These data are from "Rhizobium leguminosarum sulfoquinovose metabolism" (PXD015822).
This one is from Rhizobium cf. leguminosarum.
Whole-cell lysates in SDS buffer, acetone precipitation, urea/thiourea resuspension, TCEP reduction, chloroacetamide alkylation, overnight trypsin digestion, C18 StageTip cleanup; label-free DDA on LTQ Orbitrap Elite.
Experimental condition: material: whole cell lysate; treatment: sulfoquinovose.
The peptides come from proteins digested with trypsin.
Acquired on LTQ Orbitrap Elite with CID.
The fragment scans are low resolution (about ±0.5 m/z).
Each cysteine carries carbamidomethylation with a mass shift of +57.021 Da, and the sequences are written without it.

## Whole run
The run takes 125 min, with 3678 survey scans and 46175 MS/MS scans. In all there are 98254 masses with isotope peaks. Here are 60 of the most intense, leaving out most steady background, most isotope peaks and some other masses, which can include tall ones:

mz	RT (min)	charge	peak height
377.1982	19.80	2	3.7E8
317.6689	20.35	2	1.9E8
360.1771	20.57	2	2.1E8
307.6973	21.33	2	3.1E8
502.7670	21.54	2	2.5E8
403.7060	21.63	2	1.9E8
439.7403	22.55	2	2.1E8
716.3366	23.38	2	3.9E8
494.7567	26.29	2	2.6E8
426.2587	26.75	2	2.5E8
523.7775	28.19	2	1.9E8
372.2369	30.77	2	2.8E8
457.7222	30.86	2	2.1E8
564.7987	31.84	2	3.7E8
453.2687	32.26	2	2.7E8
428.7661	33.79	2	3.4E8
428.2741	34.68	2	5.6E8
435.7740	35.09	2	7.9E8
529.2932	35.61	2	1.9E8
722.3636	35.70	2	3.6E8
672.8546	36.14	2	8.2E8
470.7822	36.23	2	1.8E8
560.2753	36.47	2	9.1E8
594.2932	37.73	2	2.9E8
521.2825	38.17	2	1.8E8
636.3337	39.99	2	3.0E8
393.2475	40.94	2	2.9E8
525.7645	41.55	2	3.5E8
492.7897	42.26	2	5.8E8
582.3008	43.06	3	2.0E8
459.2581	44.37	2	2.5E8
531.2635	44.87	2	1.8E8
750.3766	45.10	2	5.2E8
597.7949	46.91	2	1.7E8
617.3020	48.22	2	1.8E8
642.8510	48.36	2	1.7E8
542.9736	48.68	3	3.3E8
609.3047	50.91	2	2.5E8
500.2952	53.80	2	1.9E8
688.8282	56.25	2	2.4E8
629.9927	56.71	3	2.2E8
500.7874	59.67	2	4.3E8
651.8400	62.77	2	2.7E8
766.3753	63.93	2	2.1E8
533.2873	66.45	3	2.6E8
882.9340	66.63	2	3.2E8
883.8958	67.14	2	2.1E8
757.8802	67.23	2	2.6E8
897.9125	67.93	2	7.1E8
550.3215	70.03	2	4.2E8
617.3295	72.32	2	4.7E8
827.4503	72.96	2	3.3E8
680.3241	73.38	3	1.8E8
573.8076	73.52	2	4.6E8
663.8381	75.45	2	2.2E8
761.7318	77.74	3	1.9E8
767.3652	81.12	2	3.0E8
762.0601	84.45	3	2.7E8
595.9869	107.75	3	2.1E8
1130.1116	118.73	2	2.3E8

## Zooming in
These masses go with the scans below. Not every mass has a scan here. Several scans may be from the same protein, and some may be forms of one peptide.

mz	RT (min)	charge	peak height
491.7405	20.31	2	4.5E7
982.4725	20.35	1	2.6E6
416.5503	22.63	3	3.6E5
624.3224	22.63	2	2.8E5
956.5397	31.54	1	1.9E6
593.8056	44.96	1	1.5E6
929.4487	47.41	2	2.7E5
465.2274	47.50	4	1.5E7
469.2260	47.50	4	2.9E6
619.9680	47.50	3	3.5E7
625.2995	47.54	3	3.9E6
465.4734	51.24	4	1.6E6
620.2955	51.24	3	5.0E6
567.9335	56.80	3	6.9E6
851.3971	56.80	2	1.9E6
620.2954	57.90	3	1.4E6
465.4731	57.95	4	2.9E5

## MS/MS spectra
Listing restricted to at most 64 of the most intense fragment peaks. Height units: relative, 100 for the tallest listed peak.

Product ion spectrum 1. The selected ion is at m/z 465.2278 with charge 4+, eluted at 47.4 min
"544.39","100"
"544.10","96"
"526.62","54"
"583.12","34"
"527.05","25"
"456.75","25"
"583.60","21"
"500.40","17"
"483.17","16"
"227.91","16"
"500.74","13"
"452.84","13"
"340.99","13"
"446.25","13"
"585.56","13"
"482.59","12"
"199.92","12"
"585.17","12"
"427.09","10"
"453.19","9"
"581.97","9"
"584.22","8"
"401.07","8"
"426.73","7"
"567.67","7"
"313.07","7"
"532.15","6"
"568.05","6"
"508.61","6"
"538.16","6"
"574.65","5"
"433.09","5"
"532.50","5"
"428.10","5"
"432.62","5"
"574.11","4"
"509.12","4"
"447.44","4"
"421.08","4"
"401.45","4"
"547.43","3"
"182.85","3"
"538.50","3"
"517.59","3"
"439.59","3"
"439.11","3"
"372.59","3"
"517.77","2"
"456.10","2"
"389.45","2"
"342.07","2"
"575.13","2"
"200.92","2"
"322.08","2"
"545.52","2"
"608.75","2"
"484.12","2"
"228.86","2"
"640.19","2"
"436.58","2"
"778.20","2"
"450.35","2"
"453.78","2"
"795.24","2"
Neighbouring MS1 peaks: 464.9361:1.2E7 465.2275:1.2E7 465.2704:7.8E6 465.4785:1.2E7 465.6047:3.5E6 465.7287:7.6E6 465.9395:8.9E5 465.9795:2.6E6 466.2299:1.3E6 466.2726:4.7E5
Possible peptides:
* NLMDHIAVYGPDNDKR (prob. 98%)
Source protein: Glutamine synthetase (A4U53_02630, A0A179BRW2, Rhizobium leguminosarum)
Peak labels: 544.39 [y14+++]; 483.17 [y8++]; 227.91 [b2]; 500.74 [y13+++]; 446.25 [a4]; 581.97 [y15+++]

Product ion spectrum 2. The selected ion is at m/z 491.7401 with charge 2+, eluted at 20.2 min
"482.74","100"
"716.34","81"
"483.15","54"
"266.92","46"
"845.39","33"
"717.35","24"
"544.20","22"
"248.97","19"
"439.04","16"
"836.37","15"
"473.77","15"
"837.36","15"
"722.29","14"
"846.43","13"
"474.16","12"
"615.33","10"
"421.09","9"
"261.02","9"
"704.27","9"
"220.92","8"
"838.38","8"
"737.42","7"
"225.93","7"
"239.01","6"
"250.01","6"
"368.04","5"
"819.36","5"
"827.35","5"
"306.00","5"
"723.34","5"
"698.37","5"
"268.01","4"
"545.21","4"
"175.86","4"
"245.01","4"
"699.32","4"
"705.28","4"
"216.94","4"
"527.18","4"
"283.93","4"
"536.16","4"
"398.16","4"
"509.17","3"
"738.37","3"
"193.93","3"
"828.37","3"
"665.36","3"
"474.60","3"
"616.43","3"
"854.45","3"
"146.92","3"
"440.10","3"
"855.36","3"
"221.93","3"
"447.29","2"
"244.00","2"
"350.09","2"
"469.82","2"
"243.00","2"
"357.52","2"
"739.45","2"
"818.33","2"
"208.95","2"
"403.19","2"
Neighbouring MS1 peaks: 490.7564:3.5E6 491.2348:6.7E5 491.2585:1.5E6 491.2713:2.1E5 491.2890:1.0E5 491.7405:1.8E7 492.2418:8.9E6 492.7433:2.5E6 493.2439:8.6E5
Possible peptides:
* HETAPWNK (prob. 99%)
Source protein: Glutamine synthetase (A4U53_02630, A0A179BRW2, Rhizobium leguminosarum)
Peak labels: 482.74 [precursor-H2O++]; 716.34 [y6]; 266.92 [b2]; 845.39 [y7]; 717.35 [y6 isotope]; 544.20 [y4]; 248.97 [b2-H2O]; 439.04 [b4]; 836.37 [b7]; 722.29 [b6]; 846.43 [y7 isotope]; 615.33 [y5]; 421.09 [b4-H2O]; 261.02 [y2]; 704.27 [b6-H2O]; 239.01 [a2]; 368.04 [b3]; 819.36 [b7-NH3]; 827.35 [y7-H2O]; 723.34 [b6 isotope]; 698.37 [y6-H2O]; 545.21 [y4 isotope]; 705.28 [b6-H2O isotope]; 527.18 [y4-NH3]; 536.16 [b5]; 616.43 [y5 isotope]; 440.10 [b4 isotope]; 447.29 [y3]; 350.09 [b3-H2O]; 818.33 [b7-H2O]

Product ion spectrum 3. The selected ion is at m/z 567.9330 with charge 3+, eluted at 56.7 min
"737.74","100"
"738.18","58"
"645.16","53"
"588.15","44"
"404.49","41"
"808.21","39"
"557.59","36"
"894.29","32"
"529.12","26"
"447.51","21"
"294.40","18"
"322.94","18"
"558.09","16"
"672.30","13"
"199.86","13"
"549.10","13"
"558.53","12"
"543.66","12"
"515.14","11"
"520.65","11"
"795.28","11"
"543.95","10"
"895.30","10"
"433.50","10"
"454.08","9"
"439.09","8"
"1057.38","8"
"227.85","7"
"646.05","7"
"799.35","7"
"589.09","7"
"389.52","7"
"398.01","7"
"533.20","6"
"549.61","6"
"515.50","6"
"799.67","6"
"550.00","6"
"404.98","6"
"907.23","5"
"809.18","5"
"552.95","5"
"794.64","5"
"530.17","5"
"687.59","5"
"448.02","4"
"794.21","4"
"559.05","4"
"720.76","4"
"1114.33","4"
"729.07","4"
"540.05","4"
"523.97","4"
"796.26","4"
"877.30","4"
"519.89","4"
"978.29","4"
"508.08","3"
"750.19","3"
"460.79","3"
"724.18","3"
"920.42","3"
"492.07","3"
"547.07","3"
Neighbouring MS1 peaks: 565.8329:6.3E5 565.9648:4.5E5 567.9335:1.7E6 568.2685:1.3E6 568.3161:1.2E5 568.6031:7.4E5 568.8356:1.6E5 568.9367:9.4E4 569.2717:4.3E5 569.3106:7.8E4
Possible peptides:
* NLMDHIAVYGPDNDK (prob. 99%)
Source protein: Glutamine synthetase (A4U53_02630, A0A179BRW2, Rhizobium leguminosarum)
Peak labels: 737.74 [y13++]; 645.16 [y6]; 588.15 [y5]; 404.49 [y7++]; 808.21 [y7]; 557.59 [b10++]; 894.29 [b8]; 529.12 [b9++]; 447.51 [b8++]; 294.40 [y5++]; 322.94 [y6++]; 672.30 [y12++]; 549.10 [b10-H2O++ or b10-NH3++]; 520.65 [b9-NH3++ or b9-H2O++]; 795.28 [b7]; 895.30 [b8 isotope]; 454.08 [y8++]; 1057.38 [b9]; 646.05 [y6 isotope]; 589.09 [y5 isotope]; 398.01 [b7++]; 907.23 [y8]; 809.18 [y7 isotope]; 794.21 [y14++]; 720.76 [b13++]; 1114.33 [b10]; 796.26 [b7 isotope]; 877.30 [b8-NH3]; 978.29 [y9]; 724.18 [b6]

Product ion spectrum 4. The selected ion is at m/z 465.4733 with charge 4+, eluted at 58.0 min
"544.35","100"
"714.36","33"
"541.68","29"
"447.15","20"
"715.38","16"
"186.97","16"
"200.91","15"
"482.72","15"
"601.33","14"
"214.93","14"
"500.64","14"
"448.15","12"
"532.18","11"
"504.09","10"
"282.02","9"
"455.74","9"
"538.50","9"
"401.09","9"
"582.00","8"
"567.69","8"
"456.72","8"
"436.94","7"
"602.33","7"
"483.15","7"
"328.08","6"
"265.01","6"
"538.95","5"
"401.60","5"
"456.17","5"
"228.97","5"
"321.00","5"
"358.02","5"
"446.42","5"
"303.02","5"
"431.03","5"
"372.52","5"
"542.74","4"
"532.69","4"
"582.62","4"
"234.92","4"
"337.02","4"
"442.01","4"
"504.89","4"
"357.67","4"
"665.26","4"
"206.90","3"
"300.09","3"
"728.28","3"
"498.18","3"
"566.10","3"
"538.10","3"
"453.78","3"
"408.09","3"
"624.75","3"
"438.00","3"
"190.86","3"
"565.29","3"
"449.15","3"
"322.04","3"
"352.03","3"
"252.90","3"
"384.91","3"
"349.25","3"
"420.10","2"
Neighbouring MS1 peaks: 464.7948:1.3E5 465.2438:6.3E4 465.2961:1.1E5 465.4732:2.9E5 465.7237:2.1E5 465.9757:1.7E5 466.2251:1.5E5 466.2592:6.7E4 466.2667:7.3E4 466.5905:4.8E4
Compared with scan 1, this peptide measures about 0.98 Da heavier. Shared peaks include scan 1's y8++, y13+++, y14+++ and y15+++.
Possible peptides:
* N[Deamidated]LMDHIAVYGPDNDKR (prob. 95%)
Source protein: Glutamine synthetase (A4U53_02630, A0A179BRW2, Rhizobium leguminosarum)
Peak labels: 544.35 [y14+++]; 447.15 [a4]; 482.72 [y8++]; 500.64 [y13+++]; 532.18 [y4 or y9++]; 401.09 [y3-NH3 or y7++]; 582.00 [y15+++]; 567.69 [y10++]

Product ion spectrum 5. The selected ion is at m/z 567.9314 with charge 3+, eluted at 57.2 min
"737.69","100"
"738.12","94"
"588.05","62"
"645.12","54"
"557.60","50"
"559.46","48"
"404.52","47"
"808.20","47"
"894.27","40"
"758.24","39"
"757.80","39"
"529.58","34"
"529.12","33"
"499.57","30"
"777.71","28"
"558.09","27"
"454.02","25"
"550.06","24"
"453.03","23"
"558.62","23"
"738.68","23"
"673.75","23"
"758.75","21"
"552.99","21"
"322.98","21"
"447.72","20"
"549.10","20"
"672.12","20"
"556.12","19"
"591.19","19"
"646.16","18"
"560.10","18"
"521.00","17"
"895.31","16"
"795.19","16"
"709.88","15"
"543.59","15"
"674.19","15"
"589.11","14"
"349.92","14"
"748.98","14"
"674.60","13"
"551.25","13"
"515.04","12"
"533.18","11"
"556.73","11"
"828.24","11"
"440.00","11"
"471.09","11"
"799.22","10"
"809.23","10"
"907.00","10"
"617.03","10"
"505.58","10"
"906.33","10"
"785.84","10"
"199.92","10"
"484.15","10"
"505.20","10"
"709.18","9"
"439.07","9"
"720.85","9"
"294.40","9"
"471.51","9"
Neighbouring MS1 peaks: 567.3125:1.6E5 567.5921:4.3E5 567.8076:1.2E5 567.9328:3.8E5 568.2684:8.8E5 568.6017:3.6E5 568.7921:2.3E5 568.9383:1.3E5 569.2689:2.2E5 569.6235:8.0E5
The same precursor as scan 3. The peaks in common include scan 3's b13++, y5, y6, y7, y7++, y8++, y12++ and y13++.
Possible peptides:
* NLMDHIAVYGPDNDK (prob. 99%)
Source protein: Glutamine synthetase (A4U53_02630, A0A179BRW2, Rhizobium leguminosarum)
Peak labels: 737.69 [y13++]; 588.05 [y5]; 645.12 [y6]; 557.60 [b10++]; 404.52 [y7++]; 808.20 [y7]; 894.27 [b8]; 529.58 [b9++]; 454.02 [y8++]; 447.72 [b8++]; 672.12 [y12++]; 646.16 [y6 isotope]; 895.31 [b8 isotope]; 795.19 [b7]; 589.11 [y5 isotope]; 809.23 [y7 isotope]; 199.92 [a2]; 720.85 [b13++]

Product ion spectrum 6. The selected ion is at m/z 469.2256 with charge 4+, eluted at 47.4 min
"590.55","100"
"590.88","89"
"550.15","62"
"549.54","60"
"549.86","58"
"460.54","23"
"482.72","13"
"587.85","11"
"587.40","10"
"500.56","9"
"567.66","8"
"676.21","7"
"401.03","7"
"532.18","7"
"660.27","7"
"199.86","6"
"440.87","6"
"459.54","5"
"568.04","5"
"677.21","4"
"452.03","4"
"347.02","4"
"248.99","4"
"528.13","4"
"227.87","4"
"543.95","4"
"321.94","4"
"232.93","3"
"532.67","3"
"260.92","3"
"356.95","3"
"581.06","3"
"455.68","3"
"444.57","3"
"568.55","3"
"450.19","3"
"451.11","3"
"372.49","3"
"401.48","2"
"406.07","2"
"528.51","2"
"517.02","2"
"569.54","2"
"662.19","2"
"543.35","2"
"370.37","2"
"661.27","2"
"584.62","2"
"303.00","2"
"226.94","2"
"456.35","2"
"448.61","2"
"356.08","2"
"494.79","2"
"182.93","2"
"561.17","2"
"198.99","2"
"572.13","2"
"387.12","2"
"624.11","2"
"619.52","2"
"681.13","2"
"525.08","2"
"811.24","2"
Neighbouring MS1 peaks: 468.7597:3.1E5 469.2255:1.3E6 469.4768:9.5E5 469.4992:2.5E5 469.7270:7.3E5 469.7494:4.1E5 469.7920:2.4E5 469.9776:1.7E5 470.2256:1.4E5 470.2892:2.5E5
Against scan 1, the neutral mass is about 15.99 Da heavier. Shared peaks include scan 1's y8++ and y13+++. Moved by the same mass, divided by the ion's charge: that scan's y14+++ to 549.54, y15+++ to 587.40.
Possible peptides:
* NLM[Oxidation]DHIAVYGPDNDKR (prob. 98%)
Source protein: Glutamine synthetase (A4U53_02630, A0A179BRW2, Rhizobium leguminosarum)
Peak labels: 549.54 [y14+++]; 482.72 [y8++]; 587.40 [y15+++]; 500.56 [y13+++]

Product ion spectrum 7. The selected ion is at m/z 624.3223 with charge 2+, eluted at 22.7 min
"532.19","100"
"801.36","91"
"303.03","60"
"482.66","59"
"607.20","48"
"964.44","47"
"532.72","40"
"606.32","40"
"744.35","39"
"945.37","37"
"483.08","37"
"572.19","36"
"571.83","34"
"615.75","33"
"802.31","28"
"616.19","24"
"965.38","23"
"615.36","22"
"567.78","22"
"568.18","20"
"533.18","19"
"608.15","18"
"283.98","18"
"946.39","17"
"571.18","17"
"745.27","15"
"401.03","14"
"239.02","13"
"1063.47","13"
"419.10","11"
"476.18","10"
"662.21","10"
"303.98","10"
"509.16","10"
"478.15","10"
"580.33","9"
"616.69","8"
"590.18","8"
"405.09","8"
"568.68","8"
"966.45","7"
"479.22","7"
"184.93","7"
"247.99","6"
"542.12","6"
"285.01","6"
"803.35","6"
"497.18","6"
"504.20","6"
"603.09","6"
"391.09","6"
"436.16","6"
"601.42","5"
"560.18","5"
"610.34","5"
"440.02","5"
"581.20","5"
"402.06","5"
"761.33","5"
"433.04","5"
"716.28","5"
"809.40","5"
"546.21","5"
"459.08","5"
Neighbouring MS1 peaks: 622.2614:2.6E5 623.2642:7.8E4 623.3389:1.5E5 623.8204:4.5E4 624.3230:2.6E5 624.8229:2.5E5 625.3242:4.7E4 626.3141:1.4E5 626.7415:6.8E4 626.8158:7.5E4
Possible peptides:
* IAVYGPDNDKR (prob. 99%)
Source protein: Glutamine synthetase (A4U53_02630, A0A179BRW2, Rhizobium leguminosarum)
Peak labels: 801.36 [y7]; 303.03 [y2]; 482.66 [y8++]; 964.44 [y8]; 532.72 [y9++]; 744.35 [y6]; 945.37 [b9]; 615.75 [precursor-H2O++]; 802.31 [y7 isotope]; 965.38 [y8 isotope]; 567.78 [y10++]; 745.27 [y6 isotope]; 1063.47 [y9]; 504.20 [b5]; 601.42 [b6]; 716.28 [b7]

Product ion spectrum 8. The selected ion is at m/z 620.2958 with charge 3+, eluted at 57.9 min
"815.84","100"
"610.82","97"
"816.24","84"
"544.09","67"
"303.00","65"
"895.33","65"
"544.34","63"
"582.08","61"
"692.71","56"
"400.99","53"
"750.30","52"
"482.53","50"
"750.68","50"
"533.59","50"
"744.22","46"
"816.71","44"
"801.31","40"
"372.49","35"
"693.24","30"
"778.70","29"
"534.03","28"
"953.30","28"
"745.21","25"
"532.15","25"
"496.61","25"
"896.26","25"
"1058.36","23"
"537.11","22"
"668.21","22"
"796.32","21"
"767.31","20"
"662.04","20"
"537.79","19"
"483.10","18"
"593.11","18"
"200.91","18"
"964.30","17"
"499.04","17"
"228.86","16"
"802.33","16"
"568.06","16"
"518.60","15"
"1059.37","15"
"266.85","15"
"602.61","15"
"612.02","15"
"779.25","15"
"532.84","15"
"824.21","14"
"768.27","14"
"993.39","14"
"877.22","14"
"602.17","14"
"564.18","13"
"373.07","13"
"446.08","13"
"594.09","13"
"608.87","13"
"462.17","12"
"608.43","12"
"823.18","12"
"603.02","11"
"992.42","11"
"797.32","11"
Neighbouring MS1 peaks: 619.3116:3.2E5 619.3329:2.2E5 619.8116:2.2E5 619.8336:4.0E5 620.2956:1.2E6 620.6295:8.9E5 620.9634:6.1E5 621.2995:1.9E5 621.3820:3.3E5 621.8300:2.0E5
The same neutral mass as scan 4, in a different charge state and at about the same time. The peaks in common include that scan's y8++, y14+++ and y15+++.
Possible peptides:
* N[Deamidated]LMDHIAVYGPDNDKR (prob. 95%)
Source protein: Glutamine synthetase (A4U53_02630, A0A179BRW2, Rhizobium leguminosarum)
Peak labels: 815.84 [y14++]; 303.00 [y2]; 895.33 [b8]; 544.34 [y14+++]; 582.08 [y15+++]; 692.71 [y12++]; 750.30 [y13++]; 482.53 [y8++]; 744.22 [y6]; 801.31 [y7]; 778.70 [b14++]; 745.21 [y6 isotope]; 532.15 [y4]; 896.26 [b8 isotope]; 1058.36 [b9]; 796.32 [b7]; 964.30 [y8]; 802.33 [y7 isotope]; 1059.37 [b9 isotope]; 797.32 [b7 isotope]

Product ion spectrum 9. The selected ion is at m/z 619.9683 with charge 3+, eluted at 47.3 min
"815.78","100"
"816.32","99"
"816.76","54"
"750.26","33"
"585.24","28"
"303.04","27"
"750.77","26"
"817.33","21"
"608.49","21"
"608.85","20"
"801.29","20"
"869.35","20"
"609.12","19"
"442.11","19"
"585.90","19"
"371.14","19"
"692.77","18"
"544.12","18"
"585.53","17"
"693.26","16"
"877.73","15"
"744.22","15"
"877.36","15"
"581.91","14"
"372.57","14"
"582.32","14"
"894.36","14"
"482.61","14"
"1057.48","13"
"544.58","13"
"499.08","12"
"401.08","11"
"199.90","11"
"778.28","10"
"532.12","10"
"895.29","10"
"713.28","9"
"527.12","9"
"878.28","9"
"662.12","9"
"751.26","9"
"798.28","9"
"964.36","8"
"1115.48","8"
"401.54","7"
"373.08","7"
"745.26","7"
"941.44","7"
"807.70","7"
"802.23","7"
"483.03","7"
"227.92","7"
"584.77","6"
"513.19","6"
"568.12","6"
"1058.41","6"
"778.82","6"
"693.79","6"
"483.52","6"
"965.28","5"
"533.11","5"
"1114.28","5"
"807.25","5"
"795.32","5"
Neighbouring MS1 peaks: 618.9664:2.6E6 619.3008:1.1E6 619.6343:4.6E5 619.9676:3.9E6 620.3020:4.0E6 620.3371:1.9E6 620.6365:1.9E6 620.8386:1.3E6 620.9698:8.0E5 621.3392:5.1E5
Compared with scan 8, the neutral mass is about 0.98 Da lighter. Shared peaks include scan 8's y2, y6, y7, y8, y8++, y12++, y13++ and y14++.
Possible peptides:
* NLMDHIAVYGPDNDKR (prob. 99%)
Source protein: Glutamine synthetase (A4U53_02630, A0A179BRW2, Rhizobium leguminosarum)
Peak labels: 815.78 [y14++]; 750.26 [y13++]; 303.04 [y2]; 801.29 [y7]; 692.77 [y12++]; 744.22 [y6]; 372.57 [y6++]; 894.36 [b8]; 482.61 [y8++]; 1057.48 [b9]; 401.08 [y3-NH3 or y7++]; 199.90 [a2]; 778.28 [b14++ or b7-NH3]; 532.12 [y4 or y9++]; 895.29 [b8 isotope]; 964.36 [y8]; 745.26 [y6 isotope]; 802.23 [y7 isotope]; 227.92 [b2]; 1058.41 [b9 isotope]; 965.28 [y8 isotope]; 1114.28 [b10]; 795.32 [b7]

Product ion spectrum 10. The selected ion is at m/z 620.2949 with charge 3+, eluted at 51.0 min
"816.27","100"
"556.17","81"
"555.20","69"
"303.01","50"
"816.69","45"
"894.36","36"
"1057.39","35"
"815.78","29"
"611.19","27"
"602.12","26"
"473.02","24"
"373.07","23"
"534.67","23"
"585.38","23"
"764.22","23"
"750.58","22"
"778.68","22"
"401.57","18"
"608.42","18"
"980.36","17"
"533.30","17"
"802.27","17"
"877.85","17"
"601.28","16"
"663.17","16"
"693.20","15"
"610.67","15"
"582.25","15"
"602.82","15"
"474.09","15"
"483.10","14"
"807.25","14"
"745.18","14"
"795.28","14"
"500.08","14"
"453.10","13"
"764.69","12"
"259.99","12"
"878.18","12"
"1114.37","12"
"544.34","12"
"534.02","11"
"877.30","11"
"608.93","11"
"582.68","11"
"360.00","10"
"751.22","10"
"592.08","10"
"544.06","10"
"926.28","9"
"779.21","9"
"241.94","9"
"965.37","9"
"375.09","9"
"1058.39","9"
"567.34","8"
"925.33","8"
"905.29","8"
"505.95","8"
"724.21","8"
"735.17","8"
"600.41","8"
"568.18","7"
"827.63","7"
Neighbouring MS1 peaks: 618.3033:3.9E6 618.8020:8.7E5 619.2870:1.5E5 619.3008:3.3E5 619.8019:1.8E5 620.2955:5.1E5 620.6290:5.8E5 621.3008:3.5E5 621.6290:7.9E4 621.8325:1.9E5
The same precursor as scan 8, but 7 min earlier. A modification may sit on another residue here, which would move the fragments between the two sites. Recurring here: that scan's b14++, y2, y12++ and y14++.
Possible peptides:
* NLMDHIAVYGPDN[Deamidated]DKR (prob. 95%)
Source protein: Glutamine synthetase (A4U53_02630, A0A179BRW2, Rhizobium leguminosarum)
Peak labels: 816.27 [y14++]; 303.01 [y2]; 894.36 [b8]; 1057.39 [b9]; 611.19 [b5]; 778.68 [b14++]; 401.57 [y7++]; 802.27 [y7]; 693.20 [y12++]; 483.10 [y8++]; 745.18 [y6]; 795.28 [b7]; 1114.37 [b10]; 965.37 [y8]; 1058.39 [b9 isotope]; 724.21 [b6]

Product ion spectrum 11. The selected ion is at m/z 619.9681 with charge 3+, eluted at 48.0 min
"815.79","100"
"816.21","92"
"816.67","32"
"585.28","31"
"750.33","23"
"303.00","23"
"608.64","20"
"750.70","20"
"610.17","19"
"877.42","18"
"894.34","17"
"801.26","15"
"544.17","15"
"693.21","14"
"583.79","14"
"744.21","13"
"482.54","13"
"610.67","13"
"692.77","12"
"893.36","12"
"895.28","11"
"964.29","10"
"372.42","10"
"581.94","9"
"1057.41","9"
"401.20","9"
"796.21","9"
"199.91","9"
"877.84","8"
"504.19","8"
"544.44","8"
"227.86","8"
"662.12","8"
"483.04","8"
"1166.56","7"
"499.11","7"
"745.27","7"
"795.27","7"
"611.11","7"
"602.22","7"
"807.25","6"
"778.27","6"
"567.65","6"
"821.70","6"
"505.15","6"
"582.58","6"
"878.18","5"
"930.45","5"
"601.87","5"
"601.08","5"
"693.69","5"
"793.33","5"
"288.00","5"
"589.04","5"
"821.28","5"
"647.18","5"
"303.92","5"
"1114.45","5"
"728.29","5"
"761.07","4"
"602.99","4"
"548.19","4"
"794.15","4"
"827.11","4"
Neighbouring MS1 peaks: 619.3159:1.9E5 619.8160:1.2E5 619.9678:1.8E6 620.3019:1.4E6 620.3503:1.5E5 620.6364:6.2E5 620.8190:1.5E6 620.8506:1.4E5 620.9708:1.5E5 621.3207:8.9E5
The same precursor as scan 9. Shared peaks include that scan's y2, y6, y7, y8, y8++, y12++, y13++ and y14++.
Possible peptides:
* NLMDHIAVYGPDNDKR (prob. 99%)
Source protein: Glutamine synthetase (A4U53_02630, A0A179BRW2, Rhizobium leguminosarum)
Peak labels: 815.79 [y14++]; 750.33 [y13++]; 303.00 [y2]; 894.34 [b8]; 801.26 [y7]; 544.17 [y14+++]; 693.21 [y12++]; 744.21 [y6]; 482.54 [y8++]; 895.28 [b8 isotope]; 964.29 [y8]; 581.94 [y15+++]; 1057.41 [b9]; 401.20 [y7++]; 745.27 [y6 isotope]; 795.27 [b7]; 567.65 [y10++]; 647.18 [y5]; 1114.45 [b10]

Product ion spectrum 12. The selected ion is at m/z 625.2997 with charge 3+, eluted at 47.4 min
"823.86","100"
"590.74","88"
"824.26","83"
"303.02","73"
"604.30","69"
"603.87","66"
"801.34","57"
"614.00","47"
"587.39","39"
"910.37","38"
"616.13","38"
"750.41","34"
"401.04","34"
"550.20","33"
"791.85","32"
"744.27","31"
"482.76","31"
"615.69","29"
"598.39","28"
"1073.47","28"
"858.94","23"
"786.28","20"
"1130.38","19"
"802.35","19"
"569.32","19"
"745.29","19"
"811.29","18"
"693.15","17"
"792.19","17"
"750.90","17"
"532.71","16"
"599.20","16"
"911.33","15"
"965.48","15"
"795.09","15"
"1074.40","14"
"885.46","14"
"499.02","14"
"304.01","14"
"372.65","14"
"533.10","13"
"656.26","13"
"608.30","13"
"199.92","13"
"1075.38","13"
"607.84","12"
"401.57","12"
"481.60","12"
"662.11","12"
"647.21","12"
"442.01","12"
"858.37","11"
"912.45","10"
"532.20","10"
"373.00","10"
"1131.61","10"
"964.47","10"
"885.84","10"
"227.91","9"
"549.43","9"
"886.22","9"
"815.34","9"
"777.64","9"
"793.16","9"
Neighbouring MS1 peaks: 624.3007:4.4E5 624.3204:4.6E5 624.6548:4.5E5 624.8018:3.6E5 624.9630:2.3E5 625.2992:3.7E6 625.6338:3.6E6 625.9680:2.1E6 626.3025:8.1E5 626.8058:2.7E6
Against scan 9, this peptide measures about 15.99 Da heavier. The peaks in common include that scan's y2, y6, y6++, y7, y8, y8++ and y13++. Shifted by that mass, divided by the ion's charge: scan 9's b7 to 811.29, b8 to 910.37, b9 to 1073.47, b10 to 1130.38, y14++ to 823.86.
Possible peptides:
* NLM[Oxidation]DHIAVYGPDNDKR (prob. 99%)
Source protein: Glutamine synthetase (A4U53_02630, A0A179BRW2, Rhizobium leguminosarum)
Peak labels: 823.86 [y14++]; 303.02 [y2]; 801.34 [y7]; 614.00 [b11++]; 587.39 [y15+++]; 910.37 [b8]; 750.41 [y13++]; 744.27 [y6]; 482.76 [y8++]; 1073.47 [b9]; 786.28 [b14++]; 1130.38 [b10]; 802.35 [y7 isotope]; 745.29 [y6 isotope]; 811.29 [b7]; 532.71 [y9++]; 911.33 [b8 isotope]; 1074.40 [b9 isotope]; 372.65 [y6++]; 647.21 [y5]; 532.20 [y4]; 964.47 [y8]

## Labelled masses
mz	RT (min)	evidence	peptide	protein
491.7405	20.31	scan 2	HETAPWNK	Glutamine synthetase (A0A179BRW2)
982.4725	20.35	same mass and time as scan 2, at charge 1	HETAPWNK	Glutamine synthetase (A0A179BRW2)
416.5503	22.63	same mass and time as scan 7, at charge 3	IAVYGPDNDKR	Glutamine synthetase (A0A179BRW2)
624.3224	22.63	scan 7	IAVYGPDNDKR	Glutamine synthetase (A0A179BRW2)
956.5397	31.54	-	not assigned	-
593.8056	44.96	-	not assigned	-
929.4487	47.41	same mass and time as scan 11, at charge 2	NLMDHIAVYGPDNDKR	Glutamine synthetase (A0A179BRW2)
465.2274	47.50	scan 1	NLMDHIAVYGPDNDKR	Glutamine synthetase (A0A179BRW2)
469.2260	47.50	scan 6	NLM[Oxidation]DHIAVYGPDNDKR	Glutamine synthetase (A0A179BRW2)
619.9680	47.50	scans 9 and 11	NLMDHIAVYGPDNDKR	Glutamine synthetase (A0A179BRW2)
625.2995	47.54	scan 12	NLM[Oxidation]DHIAVYGPDNDKR	Glutamine synthetase (A0A179BRW2)
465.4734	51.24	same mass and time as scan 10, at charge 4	NLMDHIAVYGPDN[Deamidated]DKR	Glutamine synthetase (A0A179BRW2)
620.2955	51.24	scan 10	NLMDHIAVYGPDN[Deamidated]DKR	Glutamine synthetase (A0A179BRW2)
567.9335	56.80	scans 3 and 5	NLMDHIAVYGPDNDK	Glutamine synthetase (A0A179BRW2)
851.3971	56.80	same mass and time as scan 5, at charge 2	NLMDHIAVYGPDNDK	Glutamine synthetase (A0A179BRW2)
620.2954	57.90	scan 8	N[Deamidated]LMDHIAVYGPDNDKR	Glutamine synthetase (A0A179BRW2)
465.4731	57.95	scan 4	N[Deamidated]LMDHIAVYGPDNDKR	Glutamine synthetase (A0A179BRW2)

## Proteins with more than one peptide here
- Scans 1, 2, 3, 4, 5, 6, 7, 8, 9, 10, 11 and 12: 4 peptides of Glutamine synthetase (A4U53_02630, A0A179BRW2, Rhizobium leguminosarum). These scans cover residues 257-272 and 277-284 of its 346 residues.